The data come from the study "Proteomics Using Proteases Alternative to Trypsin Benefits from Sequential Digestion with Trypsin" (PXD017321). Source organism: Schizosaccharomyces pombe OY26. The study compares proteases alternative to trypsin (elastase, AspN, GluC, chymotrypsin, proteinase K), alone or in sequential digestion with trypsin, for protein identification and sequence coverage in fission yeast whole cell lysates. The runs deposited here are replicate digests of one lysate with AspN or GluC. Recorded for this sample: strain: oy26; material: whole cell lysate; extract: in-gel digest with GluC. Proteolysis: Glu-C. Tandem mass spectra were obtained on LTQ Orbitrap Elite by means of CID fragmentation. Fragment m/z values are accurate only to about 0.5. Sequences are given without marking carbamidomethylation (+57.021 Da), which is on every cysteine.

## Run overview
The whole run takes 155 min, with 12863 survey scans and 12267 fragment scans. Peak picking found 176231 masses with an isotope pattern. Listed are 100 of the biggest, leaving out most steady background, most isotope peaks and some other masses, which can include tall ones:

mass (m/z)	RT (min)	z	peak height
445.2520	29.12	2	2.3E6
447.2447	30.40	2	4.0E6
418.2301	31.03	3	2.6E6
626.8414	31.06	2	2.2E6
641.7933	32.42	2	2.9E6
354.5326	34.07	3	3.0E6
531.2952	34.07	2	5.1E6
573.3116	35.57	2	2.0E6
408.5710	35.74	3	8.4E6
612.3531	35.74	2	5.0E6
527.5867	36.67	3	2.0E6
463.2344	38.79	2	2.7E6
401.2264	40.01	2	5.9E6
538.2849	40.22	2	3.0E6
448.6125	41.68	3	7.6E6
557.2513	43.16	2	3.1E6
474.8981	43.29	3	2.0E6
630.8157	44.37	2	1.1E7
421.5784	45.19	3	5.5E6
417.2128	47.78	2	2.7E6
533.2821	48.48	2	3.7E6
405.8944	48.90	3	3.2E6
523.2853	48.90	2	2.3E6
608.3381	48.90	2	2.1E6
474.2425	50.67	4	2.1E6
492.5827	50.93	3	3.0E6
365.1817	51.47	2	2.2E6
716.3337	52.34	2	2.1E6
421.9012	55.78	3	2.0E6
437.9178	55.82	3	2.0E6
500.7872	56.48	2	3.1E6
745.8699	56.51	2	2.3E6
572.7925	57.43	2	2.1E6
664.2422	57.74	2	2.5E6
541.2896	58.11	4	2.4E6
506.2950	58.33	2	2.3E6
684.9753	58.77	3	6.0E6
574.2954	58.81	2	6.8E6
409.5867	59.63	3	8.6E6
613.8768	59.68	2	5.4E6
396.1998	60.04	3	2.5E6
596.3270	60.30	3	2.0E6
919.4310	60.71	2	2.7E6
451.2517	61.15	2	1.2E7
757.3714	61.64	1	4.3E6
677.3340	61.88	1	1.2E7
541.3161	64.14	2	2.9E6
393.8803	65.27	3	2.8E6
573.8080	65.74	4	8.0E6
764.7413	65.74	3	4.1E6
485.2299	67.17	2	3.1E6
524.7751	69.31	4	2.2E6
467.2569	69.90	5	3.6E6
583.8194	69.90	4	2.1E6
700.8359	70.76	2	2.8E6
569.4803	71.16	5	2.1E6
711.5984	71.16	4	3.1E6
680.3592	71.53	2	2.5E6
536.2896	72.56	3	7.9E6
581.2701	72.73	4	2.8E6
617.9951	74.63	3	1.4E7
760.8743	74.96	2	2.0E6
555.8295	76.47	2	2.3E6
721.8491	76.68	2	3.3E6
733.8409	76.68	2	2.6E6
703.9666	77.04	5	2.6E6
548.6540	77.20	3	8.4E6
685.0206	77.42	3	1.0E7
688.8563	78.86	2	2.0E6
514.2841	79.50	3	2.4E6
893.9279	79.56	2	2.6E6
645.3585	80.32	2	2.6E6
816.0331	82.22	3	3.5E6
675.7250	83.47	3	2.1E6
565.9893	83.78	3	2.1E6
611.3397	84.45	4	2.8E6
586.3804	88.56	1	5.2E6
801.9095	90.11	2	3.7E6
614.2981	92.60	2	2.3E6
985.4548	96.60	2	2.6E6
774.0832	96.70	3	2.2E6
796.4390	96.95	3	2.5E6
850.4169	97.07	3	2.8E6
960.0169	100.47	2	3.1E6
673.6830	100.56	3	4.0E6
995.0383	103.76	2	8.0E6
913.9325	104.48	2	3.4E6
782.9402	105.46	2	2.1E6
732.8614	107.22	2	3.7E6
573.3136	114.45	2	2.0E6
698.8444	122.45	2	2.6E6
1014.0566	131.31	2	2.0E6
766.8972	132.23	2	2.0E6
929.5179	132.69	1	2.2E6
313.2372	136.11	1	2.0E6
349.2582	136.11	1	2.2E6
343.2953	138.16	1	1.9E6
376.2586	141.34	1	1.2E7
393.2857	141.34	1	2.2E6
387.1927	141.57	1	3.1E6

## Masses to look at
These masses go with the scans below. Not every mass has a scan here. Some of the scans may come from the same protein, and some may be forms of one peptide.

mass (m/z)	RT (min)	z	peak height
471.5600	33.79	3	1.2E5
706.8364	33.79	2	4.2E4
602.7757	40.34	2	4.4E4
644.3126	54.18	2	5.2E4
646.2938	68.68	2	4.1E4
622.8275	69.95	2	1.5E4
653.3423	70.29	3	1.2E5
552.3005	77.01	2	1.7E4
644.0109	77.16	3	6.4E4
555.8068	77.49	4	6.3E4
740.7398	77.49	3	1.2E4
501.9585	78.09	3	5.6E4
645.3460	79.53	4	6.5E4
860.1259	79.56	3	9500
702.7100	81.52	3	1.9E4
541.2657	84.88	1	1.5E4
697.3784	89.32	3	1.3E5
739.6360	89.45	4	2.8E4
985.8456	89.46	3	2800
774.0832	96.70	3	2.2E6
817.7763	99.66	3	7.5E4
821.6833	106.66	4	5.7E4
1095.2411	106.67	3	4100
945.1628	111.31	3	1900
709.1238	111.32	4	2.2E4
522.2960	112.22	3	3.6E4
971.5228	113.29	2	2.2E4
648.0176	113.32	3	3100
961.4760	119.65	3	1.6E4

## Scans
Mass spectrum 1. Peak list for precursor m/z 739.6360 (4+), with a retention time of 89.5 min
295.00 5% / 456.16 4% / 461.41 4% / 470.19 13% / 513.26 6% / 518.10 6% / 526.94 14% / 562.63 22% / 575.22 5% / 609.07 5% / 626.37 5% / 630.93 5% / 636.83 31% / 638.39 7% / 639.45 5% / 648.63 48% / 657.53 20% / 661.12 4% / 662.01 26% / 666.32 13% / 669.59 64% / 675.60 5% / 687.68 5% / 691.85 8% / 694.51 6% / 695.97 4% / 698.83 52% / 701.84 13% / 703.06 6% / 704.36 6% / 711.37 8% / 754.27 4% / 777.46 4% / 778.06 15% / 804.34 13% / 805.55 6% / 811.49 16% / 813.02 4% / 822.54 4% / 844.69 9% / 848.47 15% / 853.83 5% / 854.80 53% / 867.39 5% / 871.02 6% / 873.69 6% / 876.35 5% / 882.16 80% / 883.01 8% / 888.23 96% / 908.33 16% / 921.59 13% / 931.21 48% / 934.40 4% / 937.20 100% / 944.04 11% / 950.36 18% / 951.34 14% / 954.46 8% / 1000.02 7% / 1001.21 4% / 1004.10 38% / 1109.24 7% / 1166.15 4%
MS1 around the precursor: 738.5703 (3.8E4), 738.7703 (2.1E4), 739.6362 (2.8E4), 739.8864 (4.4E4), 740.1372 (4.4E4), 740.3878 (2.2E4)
Peptide call: FIKHINSVLAGDPDVGSRVPINTETFE, 0.99
Fragment ions:
  295.00 y2+
  470.19 b8++
  526.94 b9++
  562.63 b10++
  626.37 y5+
  636.83 b18+++
  648.63 b12++
  669.59 b19+++
  701.84 b20+++
  804.34 b15++
  811.49 b23+++
  888.23 y16++ or b25+++
  921.59 b8-H2O+
  937.20 y26+++ or b26+++
  950.36 y8+
  954.46 b18++

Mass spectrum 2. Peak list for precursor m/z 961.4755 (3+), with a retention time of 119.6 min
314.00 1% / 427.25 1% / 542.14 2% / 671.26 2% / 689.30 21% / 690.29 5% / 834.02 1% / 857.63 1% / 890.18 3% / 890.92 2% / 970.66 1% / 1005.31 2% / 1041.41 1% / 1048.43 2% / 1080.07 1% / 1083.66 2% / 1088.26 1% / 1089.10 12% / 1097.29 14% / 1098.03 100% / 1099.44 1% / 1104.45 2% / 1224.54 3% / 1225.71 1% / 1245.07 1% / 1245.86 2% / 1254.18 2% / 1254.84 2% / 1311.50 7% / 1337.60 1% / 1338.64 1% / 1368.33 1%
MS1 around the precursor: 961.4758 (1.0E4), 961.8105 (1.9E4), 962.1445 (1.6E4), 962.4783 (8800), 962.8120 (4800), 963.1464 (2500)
Peptide call: FFDQCKDGLILSKLINDSVPDTIDE, 0.90
Fragment ions:
  671.26 y6-H2O+
  689.30 y6+
  690.29 y6+ isotope
  890.18 b15++
  1098.03 b19++
  1224.54 b10+
  1225.71 b10+ isotope
  1254.18 b22++

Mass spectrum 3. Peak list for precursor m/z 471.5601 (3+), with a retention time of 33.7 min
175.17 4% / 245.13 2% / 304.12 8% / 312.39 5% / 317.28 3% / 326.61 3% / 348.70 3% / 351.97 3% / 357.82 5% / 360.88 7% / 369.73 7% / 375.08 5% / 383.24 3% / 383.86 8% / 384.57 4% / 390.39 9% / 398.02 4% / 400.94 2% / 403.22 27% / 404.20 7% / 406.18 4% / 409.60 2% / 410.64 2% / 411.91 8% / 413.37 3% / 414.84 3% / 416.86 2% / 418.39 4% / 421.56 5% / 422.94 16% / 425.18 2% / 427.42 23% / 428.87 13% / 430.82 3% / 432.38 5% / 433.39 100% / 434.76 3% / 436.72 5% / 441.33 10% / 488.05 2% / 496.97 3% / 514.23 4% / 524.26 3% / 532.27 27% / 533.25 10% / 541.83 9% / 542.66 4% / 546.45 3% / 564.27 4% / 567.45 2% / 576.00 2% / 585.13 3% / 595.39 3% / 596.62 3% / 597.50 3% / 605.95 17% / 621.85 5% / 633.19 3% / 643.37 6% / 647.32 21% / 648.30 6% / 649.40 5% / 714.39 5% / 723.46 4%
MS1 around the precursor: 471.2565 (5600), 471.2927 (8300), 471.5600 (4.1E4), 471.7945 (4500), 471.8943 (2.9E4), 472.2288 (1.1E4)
Peptide call: DSKKGSYDEVRE, 0.99
Fragment ions:
  304.12 y2+
  383.86 b7++
  403.22 y3+
  404.20 y3+ isotope
  422.94 b11+++
  433.39 y11+++
  441.33 b8++ or b4-H2O+
  532.27 y4+
  533.25 y4+ isotope
  541.83 y9++
  605.95 y10++
  647.32 y5+
  648.30 y5+ isotope

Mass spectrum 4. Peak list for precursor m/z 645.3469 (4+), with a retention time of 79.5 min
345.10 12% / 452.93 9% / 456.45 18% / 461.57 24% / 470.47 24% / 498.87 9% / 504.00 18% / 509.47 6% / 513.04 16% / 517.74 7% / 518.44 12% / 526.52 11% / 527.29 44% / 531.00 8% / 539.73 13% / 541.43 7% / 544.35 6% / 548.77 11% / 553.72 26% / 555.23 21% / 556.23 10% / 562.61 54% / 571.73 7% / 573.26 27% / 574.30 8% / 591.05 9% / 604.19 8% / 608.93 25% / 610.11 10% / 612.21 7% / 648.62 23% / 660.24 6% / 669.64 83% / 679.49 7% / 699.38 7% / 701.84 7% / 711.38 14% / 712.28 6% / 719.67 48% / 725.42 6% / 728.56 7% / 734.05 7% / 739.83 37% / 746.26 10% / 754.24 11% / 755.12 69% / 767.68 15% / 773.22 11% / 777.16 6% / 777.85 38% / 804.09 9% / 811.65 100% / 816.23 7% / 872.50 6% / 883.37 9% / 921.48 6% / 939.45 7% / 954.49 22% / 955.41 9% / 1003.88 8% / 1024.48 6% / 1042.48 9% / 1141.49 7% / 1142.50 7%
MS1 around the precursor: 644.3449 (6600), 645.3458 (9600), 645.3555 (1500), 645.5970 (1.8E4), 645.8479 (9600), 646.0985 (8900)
Against scan 1, this peptide measures about 377.16 Da lighter. Recurring here: that scan's b8++, b9++, b10++, b12++, b15++ and b19+++. Moved by the same mass: scan 1's y8+ to 573.26 (y5+ here).
Peptide call: FIKHINSVLAGDPDVGSRVPINTE, 0.95
Fragment ions:
  345.10 y3-H2O+
  470.47 b8++
  527.29 b9++
  555.23 y5-H2O+
  556.23 y5-H2O+ isotope
  562.61 b10++
  573.26 y5+
  574.30 y5+ isotope
  591.05 b11++
  648.62 b12++
  669.64 b19+++
  728.56 y14++
  739.83 b21+++
  777.85 b22+++
  804.09 b15++
  921.48 b8-H2O+
  939.45 b8+
  954.49 y9-H2O+ or b18++
  1003.88 b19++

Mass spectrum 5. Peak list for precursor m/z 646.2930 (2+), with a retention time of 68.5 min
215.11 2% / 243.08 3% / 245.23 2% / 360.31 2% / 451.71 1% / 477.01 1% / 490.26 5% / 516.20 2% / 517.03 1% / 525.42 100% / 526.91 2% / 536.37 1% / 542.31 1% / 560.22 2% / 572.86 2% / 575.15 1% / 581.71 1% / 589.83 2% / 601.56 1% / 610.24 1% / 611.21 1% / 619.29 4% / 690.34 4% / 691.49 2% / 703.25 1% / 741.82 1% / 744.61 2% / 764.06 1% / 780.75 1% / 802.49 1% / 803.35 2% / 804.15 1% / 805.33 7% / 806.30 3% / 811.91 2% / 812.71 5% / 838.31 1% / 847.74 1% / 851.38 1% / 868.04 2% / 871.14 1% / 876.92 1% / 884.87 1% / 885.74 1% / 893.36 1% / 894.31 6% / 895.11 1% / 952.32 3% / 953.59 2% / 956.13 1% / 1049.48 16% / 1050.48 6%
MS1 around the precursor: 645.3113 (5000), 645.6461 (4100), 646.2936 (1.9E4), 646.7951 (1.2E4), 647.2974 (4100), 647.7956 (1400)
Peptide call: IEPFDAEGERE, 0.98
Fragment ions:
  243.08 b2+
  490.26 y4+
  525.42 y9++
  572.86 b10++
  589.83 y10++
  619.29 y5+
  690.34 y6+
  691.49 y6+ isotope
  805.33 y7+
  806.30 y7+ isotope
  952.32 y8+
  1049.48 y9+
  1050.48 y9+ isotope

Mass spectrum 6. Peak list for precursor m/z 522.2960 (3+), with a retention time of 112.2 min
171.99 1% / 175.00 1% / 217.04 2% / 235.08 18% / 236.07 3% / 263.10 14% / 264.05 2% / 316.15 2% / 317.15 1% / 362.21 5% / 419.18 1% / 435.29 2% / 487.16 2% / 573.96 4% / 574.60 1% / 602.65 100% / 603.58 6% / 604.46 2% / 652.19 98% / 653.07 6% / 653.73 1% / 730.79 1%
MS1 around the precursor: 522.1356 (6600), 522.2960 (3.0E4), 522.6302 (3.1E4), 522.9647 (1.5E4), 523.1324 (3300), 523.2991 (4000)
Peptide call: DFVGIFNVLKKGVE, 0.90
Fragment ions:
  235.08 a2+
  263.10 b2+
  362.21 b3+
  573.96 y10++
  602.65 y11++
  652.19 y12++

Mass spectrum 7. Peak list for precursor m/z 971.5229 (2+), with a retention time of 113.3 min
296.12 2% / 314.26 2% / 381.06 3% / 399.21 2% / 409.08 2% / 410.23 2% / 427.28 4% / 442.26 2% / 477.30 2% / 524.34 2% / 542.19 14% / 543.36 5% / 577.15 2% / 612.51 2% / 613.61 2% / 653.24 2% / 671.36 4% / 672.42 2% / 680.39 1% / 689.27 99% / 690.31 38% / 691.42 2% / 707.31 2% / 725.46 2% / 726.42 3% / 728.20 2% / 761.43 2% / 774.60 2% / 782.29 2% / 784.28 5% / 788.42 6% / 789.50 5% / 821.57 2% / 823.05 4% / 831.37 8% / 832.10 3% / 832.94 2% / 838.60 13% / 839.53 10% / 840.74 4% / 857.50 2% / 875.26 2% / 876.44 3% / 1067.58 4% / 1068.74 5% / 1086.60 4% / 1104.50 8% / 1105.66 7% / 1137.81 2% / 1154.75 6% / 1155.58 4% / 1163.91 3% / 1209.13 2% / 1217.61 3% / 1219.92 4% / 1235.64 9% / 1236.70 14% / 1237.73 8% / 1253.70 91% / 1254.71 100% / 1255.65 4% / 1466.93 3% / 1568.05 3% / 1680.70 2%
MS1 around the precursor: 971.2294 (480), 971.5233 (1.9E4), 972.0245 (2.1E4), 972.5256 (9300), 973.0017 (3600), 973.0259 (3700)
Peptide call: GLILSKLINDSVPDTIDE, 0.99
Fragment ions:
  477.30 y4+
  671.36 y6-H2O+
  672.42 y6-H2O+ isotope
  689.27 y6+
  690.31 y6+ isotope
  707.31 b7-H2O+
  725.46 b7+
  788.42 y7+
  821.57 b8-NH3+
  838.60 b8+
  875.26 y8+
  1067.58 b10+
  1086.60 y10-H2O+
  1104.50 y10+
  1105.66 y10+ isotope
  1154.75 b11+
  1155.58 b11+ isotope
  1217.61 y11+
  1235.64 b12-H2O+
  1236.70 b12-NH3+
  1237.73 b12-NH3+ isotope
  1253.70 b12+

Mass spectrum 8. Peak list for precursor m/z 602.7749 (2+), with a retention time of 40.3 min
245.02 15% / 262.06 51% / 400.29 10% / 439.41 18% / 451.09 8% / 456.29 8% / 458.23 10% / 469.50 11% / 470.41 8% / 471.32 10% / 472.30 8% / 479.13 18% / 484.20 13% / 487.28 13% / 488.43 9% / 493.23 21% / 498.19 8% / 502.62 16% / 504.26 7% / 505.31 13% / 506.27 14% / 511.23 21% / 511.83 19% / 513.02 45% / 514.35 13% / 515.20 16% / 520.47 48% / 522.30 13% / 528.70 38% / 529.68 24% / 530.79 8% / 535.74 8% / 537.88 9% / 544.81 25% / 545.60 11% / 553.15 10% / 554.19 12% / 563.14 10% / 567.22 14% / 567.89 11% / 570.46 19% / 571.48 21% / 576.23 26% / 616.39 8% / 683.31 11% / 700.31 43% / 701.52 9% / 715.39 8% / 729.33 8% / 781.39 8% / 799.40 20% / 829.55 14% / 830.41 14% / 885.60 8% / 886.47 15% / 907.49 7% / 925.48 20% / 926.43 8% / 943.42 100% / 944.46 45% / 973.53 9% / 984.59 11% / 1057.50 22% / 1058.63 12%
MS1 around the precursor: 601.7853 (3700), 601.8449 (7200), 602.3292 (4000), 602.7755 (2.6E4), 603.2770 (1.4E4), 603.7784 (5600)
Peptide call: GSSSSVSHTINE, 0.99
Fragment ions:
  262.06 y2+
  400.29 y7++
  458.23 y4-H2O+
  487.28 y9++ or b6-H2O+
  505.31 b6+
  683.31 y6-NH3+
  700.31 y6+
  729.33 b8+
  781.39 y7-H2O+
  799.40 y7+
  886.47 y8+
  925.48 b10-H2O+
  943.42 b10+
  944.46 b10+ isotope
  973.53 y9+
  1057.50 b11+
  1058.63 b11+ isotope

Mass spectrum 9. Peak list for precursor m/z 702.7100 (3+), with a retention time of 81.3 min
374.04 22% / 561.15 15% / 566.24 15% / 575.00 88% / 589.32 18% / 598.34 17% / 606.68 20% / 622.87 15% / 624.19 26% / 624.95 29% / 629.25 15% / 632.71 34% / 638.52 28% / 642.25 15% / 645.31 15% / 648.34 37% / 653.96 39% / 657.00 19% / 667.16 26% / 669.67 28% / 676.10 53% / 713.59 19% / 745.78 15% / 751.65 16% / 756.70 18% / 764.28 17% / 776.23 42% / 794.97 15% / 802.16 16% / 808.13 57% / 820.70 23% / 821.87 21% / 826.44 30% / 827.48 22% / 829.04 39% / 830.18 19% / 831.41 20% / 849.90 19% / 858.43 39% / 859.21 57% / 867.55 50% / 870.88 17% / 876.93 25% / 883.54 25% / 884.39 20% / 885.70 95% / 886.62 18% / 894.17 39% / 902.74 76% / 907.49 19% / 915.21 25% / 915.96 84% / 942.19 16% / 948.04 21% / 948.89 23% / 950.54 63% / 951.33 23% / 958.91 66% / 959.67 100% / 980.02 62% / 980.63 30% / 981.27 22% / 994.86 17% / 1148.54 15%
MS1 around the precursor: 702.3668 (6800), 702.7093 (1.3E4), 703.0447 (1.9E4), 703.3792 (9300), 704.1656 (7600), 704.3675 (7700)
Peptide call: (+42.01)-M(+15.99)LALKLQKKYPELTNEE, 0.99
Fragment ions:
  374.04 b3+ or y3-NH3+
  598.34 b5-NH3+
  638.52 b10++
  653.96 b16+++
  751.65 b12++
  808.13 b13++
  831.41 y7+
  858.43 b14++
  902.74 y15++
  915.96 b15++
  958.91 y16++
  980.02 b16++

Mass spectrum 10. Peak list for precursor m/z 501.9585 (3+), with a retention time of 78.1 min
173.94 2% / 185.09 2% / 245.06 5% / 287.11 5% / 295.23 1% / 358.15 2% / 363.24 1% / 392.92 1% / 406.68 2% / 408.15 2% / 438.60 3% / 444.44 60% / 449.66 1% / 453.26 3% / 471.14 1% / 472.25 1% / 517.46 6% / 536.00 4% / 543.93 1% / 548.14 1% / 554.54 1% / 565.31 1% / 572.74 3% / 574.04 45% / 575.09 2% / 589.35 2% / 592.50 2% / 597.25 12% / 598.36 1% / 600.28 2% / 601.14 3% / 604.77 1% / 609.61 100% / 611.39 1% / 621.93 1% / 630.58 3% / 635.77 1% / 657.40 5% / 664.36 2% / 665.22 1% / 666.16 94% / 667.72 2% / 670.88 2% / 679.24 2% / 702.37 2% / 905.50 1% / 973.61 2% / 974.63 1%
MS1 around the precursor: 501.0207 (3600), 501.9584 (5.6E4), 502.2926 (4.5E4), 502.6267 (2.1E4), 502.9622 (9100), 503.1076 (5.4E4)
Peptide call: (+42.01)-MLALKLQKKYPE, 0.99
Fragment ions:
  173.94 b1+
  245.06 y2+
  287.11 b2+
  358.15 b3+
  406.68 y10+++
  444.44 y11+++ or y7-H2O++
  517.46 y8++
  574.04 y9++
  609.61 y10++
  630.58 b10++
  666.16 y11++
  905.50 y7+

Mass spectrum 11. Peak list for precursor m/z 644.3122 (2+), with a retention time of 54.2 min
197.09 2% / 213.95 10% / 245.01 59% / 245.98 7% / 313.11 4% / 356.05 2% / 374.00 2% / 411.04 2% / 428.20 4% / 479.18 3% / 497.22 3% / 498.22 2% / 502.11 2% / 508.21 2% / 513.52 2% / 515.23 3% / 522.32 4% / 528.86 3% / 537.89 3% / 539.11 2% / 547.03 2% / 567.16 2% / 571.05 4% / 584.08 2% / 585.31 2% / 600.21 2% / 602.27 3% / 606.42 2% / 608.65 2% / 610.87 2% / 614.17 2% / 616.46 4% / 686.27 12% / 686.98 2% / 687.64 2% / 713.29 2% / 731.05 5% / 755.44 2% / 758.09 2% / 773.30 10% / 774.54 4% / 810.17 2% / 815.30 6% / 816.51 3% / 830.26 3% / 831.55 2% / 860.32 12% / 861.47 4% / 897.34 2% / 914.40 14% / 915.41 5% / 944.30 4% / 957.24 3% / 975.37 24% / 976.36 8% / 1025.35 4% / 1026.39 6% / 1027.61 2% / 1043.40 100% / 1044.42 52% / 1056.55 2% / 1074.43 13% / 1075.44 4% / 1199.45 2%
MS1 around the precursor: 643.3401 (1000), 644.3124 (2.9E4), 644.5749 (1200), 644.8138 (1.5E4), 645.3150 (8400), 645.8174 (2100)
Peptide call: VNVDSSGRVEPE, 0.99
Fragment ions:
  197.09 b2-NH3+
  213.95 b2+
  245.01 y2+
  313.11 b3+
  356.05 y3-H2O+
  411.04 b4-NH3+
  428.20 b4+
  497.22 b5-H2O+
  515.23 b5+
  602.27 b6+
  686.27 y6+
  773.30 y7+
  815.30 b8+
  860.32 y8+
  861.47 y8+ isotope
  897.34 b9-NH3+
  914.40 b9+
  915.41 b9+ isotope
  975.37 y9+
  976.36 y9+ isotope
  1025.35 b10-H2O+
  1026.39 b10-NH3+
  1043.40 b10+
  1044.42 b10+ isotope
  1074.43 y10+
  1075.44 y10+ isotope

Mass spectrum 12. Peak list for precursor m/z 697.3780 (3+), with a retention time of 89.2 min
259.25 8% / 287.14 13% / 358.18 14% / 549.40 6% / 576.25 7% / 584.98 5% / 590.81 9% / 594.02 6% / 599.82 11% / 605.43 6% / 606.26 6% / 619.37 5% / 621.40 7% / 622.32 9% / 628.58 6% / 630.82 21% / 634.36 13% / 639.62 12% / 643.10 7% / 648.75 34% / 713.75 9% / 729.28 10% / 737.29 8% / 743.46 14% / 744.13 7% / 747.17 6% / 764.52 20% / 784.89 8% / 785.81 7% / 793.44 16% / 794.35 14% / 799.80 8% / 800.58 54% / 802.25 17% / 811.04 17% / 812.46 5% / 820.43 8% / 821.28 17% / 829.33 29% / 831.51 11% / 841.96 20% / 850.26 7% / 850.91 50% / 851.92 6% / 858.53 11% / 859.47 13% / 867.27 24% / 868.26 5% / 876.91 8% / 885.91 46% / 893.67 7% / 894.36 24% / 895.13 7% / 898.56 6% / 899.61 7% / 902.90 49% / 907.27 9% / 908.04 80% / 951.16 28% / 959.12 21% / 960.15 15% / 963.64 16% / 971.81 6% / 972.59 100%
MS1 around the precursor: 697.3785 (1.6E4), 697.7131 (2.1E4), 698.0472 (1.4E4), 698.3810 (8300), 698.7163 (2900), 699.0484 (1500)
Compared with scan 9, this peptide measures about 16.00 Da lighter. The peaks in common include scan 9's y7+, y15++ and y16++. Moved by the same mass, divided by the ion's charge: that scan's b10++ to 630.82, b12++ to 743.46, b14++ to 850.91, b16+++ to 648.75.
Peptide call: (+42.01)-MLALKLQKKYPELTNEE, 0.99
Fragment ions:
  287.14 b2+
  358.18 b3+
  630.82 b10++
  648.75 b16+++
  743.46 b12++
  831.51 y7+
  850.91 b14++
  867.27 y14++
  902.90 y15++
  959.12 y16++

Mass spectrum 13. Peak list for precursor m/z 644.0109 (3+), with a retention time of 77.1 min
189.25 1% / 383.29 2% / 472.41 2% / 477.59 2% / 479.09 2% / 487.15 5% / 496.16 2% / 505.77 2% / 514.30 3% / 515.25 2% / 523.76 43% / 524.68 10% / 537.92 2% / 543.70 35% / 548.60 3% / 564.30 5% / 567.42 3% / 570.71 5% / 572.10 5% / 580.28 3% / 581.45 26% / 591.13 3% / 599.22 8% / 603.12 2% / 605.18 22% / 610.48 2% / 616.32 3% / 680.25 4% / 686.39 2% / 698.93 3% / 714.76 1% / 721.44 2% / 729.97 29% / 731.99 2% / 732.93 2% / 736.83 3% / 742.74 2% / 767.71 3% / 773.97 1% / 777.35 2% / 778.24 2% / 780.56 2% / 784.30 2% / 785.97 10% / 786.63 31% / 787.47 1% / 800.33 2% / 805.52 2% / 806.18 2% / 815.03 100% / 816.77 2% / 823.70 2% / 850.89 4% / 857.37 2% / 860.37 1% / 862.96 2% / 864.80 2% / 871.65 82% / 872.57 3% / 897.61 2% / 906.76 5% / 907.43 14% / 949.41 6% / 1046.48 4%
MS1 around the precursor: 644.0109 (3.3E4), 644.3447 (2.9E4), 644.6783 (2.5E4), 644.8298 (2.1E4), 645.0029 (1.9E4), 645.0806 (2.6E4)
Peptide call: unassigned

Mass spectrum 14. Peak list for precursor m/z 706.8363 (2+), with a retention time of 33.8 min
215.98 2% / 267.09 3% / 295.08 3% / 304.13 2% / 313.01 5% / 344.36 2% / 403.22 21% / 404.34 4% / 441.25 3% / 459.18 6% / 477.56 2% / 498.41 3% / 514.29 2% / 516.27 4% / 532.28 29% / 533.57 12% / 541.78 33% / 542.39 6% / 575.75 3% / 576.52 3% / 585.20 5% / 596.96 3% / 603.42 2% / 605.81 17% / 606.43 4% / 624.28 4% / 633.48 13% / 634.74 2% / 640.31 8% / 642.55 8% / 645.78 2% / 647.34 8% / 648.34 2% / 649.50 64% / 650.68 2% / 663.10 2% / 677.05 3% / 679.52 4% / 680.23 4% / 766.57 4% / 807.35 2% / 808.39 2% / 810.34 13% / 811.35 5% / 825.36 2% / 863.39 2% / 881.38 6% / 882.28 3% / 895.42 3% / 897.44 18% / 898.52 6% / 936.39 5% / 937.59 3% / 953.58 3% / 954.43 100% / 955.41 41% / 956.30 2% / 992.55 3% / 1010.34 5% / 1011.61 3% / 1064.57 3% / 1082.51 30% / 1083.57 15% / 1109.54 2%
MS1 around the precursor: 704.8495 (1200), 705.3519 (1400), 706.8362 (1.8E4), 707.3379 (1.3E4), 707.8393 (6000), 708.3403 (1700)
Same neutral mass as scan 3, in a different charge state and at about the same time. Shared peaks include that scan's y2+, y3+, y4+, y5+, y9++ and y10++.
Peptide call: DSKKGSYDEVRE, 0.99
Fragment ions:
  304.13 y2+
  403.22 y3+
  404.34 y3+ isotope
  441.25 b4-H2O+
  459.18 b4+
  514.29 y4-H2O+
  516.27 b5+
  532.28 y4+
  541.78 y9++
  585.20 b6-H2O+
  603.42 b6+
  605.81 y10++
  633.48 b11++
  640.31 y11-H2O++
  647.34 y5+
  648.34 y5+ isotope
  649.50 y11++
  810.34 y6+
  811.35 y6+ isotope
  863.39 b8-H2O+
  881.38 b8+
  882.28 b8+ isotope
  897.44 y7+
  898.52 y7+ isotope
  936.39 y8-H2O+
  937.59 y8-H2O+ isotope
  954.43 y8+
  955.41 y8+ isotope
  1010.34 b9+
  1064.57 y9-H2O+
  1082.51 y9+
  1083.57 y9+ isotope
  1109.54 b10+

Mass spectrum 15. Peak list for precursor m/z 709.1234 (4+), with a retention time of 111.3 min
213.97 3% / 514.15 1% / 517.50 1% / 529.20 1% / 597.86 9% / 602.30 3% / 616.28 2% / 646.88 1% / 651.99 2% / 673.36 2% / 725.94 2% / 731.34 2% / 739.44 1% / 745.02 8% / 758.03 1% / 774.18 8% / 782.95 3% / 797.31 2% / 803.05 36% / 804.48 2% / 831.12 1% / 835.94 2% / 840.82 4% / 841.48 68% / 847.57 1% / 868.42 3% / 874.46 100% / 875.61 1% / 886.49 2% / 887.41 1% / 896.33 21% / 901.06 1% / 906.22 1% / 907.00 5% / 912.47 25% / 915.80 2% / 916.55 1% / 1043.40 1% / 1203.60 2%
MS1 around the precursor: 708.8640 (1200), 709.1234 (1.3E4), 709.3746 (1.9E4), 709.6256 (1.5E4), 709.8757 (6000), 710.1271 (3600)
Peptide call: VNVDSSGRVEPEDFVGIFNVLKKGVE, 0.99
Fragment ions:
  213.97 b2+
  597.86 y16+++
  602.30 b6+
  651.99 y12++
  745.02 y20+++
  774.18 y14-H2O++ or y21+++
  782.95 y14++
  803.05 y22+++
  841.48 y23+++
  874.46 y24+++
  886.49 y8+
  887.41 y8+ isotope
  912.47 y25+++

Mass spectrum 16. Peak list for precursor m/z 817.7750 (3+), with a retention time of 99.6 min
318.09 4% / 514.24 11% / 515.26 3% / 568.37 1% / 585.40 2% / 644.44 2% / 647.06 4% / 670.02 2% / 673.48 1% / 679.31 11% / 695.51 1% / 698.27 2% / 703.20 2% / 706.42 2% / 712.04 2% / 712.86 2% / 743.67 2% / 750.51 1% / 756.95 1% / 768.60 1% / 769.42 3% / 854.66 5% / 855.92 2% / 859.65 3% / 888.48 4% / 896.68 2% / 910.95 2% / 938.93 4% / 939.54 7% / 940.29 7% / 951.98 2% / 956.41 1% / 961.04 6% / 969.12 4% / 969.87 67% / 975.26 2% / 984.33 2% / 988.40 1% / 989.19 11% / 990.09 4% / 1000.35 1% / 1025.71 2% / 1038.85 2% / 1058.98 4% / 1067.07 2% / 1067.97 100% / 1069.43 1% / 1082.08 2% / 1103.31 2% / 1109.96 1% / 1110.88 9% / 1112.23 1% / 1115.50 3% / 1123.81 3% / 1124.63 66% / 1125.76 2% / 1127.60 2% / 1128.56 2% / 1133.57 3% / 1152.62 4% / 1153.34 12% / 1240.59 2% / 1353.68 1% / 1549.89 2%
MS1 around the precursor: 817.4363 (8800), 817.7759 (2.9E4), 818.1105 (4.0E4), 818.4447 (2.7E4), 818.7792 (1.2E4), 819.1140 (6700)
Peptide call: VSNNAVIIKKYLDSTAGYPVIGE, 0.95
Fragment ions:
  318.09 y3+
  514.24 y5+
  515.26 y5+ isotope
  679.31 b19+++
  698.27 b7+
  859.65 b16++
  939.54 b9+
  969.87 b18++
  1067.07 y20-H2O++
  1067.97 b20++
  1152.62 b22++

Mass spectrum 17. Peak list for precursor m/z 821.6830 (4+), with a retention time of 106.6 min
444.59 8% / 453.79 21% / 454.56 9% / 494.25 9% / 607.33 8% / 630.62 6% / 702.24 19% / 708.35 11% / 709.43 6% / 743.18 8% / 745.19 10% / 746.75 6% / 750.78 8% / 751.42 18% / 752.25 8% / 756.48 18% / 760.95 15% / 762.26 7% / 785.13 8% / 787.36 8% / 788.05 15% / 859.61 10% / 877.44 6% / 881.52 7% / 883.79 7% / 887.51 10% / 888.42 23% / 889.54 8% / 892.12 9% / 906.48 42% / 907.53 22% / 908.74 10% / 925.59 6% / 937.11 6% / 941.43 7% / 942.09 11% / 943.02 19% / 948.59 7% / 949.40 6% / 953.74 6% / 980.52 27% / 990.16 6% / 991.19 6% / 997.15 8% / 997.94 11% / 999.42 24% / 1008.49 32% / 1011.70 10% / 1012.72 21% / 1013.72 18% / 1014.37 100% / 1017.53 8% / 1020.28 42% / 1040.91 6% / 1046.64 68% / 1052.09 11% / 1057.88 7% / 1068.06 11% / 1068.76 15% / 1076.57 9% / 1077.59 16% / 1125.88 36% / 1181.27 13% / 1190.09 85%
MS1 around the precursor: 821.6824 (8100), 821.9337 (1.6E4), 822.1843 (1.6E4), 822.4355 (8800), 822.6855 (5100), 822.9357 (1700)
Peptide call: ILTLTDQFNKLDVDGKGYLDQPTTIKAFE, 0.99
Fragment ions:
  453.79 y8++
  494.25 y4+
  607.33 y5+
  708.35 y6+
  709.43 y6+ isotope
  751.42 b13++
  859.61 b23+++
  888.42 y8-H2O+
  889.54 y8-H2O+ isotope
  892.12 y16++
  906.48 y8+
  907.53 y8+ isotope
  941.43 y17++
  948.59 y25+++
  990.16 y18-H2O++
  999.42 y18++
  1011.70 b18++
  1017.53 y9-NH3+
  1020.28 y27+++
  1068.06 b19++
  1125.88 b20++
  1190.09 b21++

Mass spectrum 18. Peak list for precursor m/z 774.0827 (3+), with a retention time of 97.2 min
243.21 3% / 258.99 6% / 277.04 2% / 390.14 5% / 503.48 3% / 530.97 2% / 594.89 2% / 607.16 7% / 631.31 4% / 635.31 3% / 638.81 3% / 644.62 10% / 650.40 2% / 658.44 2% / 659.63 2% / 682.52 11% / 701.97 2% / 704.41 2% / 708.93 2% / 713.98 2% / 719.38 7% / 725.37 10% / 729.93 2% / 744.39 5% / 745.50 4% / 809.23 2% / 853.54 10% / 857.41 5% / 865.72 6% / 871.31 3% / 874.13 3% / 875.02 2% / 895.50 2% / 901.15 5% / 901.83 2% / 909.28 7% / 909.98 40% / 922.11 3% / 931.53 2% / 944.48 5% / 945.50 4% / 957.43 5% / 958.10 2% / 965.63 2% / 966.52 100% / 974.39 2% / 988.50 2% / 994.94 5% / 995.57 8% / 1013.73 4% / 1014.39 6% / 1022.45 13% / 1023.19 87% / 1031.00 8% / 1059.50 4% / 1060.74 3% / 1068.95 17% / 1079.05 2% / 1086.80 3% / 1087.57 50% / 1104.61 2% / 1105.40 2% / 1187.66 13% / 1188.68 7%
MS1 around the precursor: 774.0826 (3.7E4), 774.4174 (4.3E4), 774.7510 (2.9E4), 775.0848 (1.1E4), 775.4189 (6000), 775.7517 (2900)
Peptide call: no confident match

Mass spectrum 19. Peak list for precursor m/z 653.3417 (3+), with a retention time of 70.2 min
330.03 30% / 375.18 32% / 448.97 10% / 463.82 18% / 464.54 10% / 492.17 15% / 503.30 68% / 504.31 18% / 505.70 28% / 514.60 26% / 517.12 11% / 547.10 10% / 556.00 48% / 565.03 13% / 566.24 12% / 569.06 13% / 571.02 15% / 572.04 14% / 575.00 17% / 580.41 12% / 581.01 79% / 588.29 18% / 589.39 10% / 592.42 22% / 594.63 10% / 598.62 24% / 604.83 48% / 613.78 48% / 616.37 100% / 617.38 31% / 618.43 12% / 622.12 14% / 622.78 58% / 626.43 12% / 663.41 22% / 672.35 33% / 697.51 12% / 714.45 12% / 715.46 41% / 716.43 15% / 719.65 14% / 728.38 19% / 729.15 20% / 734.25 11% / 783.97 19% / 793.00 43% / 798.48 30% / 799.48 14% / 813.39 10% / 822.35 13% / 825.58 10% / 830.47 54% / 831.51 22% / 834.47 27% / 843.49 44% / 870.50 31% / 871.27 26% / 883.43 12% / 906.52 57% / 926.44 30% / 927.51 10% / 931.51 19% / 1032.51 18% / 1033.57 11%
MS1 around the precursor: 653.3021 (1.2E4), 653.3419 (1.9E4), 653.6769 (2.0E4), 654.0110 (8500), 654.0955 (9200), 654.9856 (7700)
Peptide call: LCSRAPLQTTDVLQRAE, 0.99
Fragment ions:
  375.18 y3+
  463.82 b8++
  503.30 y4+
  504.31 y4+ isotope
  514.60 b9++
  556.00 b10-H2O++
  565.03 b10++
  581.01 y10++
  588.29 b5+
  616.37 y5+
  617.38 y5+ isotope
  622.78 b11++
  715.46 y6+
  716.43 y6+ isotope
  728.38 b13++
  798.48 b7+
  830.47 y7+
  831.51 y7+ isotope
  870.50 b15++
  926.44 b8+
  927.51 b8+ isotope
  931.51 y8+
  1032.51 y9+
  1033.57 y9+ isotope

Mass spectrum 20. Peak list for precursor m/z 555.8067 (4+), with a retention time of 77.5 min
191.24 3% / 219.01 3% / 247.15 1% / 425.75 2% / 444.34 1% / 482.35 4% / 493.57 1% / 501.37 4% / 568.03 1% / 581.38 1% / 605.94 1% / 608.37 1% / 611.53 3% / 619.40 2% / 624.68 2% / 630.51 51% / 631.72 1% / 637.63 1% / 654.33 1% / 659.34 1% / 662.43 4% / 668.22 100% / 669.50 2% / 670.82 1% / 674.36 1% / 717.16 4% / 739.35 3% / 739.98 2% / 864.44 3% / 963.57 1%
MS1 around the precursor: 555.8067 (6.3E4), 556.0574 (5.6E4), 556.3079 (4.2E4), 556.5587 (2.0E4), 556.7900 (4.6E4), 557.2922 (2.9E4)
Peptide call: AFIGMLQGKNSGKTIVKIADE, 0.90
Fragment ions:
  191.24 a2+
  219.01 b2+
  425.75 y12+++
  611.53 y17+++
  630.51 y18+++
  668.22 y19+++

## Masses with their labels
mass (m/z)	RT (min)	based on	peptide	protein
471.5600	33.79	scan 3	DSKKGSYDEVRE	fim1
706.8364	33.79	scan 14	DSKKGSYDEVRE	fim1
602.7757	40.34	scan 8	GSSSSVSHTINE	fim1
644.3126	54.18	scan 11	VNVDSSGRVEPE	fim1
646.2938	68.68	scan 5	IEPFDAEGERE	fim1
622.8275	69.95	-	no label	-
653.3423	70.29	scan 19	LCSRAPLQTTDVLQRAE	fim1
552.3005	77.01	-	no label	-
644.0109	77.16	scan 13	no label	-
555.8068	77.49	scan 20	AFIGMLQGKNSGKTIVKIADE	SPAPB24D3.08c
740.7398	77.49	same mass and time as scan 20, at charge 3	AFIGMLQGKNSGKTIVKIADE	SPAPB24D3.08c
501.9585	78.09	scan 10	(+42.01)-MLALKLQKKYPE	fim1
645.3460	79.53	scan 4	FIKHINSVLAGDPDVGSRVPINTE	fim1
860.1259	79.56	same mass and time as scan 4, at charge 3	FIKHINSVLAGDPDVGSRVPINTE	fim1
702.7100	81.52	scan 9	(+42.01)-M(+15.99)LALKLQKKYPELTNEE	fim1
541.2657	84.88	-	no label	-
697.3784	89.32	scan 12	(+42.01)-MLALKLQKKYPELTNEE	fim1
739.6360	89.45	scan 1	FIKHINSVLAGDPDVGSRVPINTETFE	fim1
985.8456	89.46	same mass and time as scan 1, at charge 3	FIKHINSVLAGDPDVGSRVPINTETFE	fim1
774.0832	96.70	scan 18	no label	-
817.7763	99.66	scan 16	VSNNAVIIKKYLDSTAGYPVIGE	SPAPB24D3.08c
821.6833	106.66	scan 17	ILTLTDQFNKLDVDGKGYLDQPTTIKAFE	fim1
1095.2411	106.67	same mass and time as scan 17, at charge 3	ILTLTDQFNKLDVDGKGYLDQPTTIKAFE	fim1
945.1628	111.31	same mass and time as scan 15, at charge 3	VNVDSSGRVEPEDFVGIFNVLKKGVE	fim1
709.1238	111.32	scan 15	VNVDSSGRVEPEDFVGIFNVLKKGVE	fim1
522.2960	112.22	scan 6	DFVGIFNVLKKGVE	fim1
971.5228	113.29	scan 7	GLILSKLINDSVPDTIDE	fim1
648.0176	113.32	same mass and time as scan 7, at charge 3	GLILSKLINDSVPDTIDE	fim1
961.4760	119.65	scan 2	FFDQCKDGLILSKLINDSVPDTIDE	fim1

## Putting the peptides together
- Scans 1, 2, 3, 4, 5, 6, 7, 8, 9, 10, 11, 12, 14, 15, 17 and 19: 14 peptides of Fimbrin (fim1, O59945). These scans cover residues 1-58, 63-88, 101-112, 118-169, 308-324 and 377-387 of its 614 residues.
- Scans 16 and 20: 2 peptides of Zinc-type alcohol dehydrogenase-like protein PB24D3.08c (SPAPB24D3.08c, Q9C0Y6). These scans cover residues 2-24 and 329-349 of its 349 residues.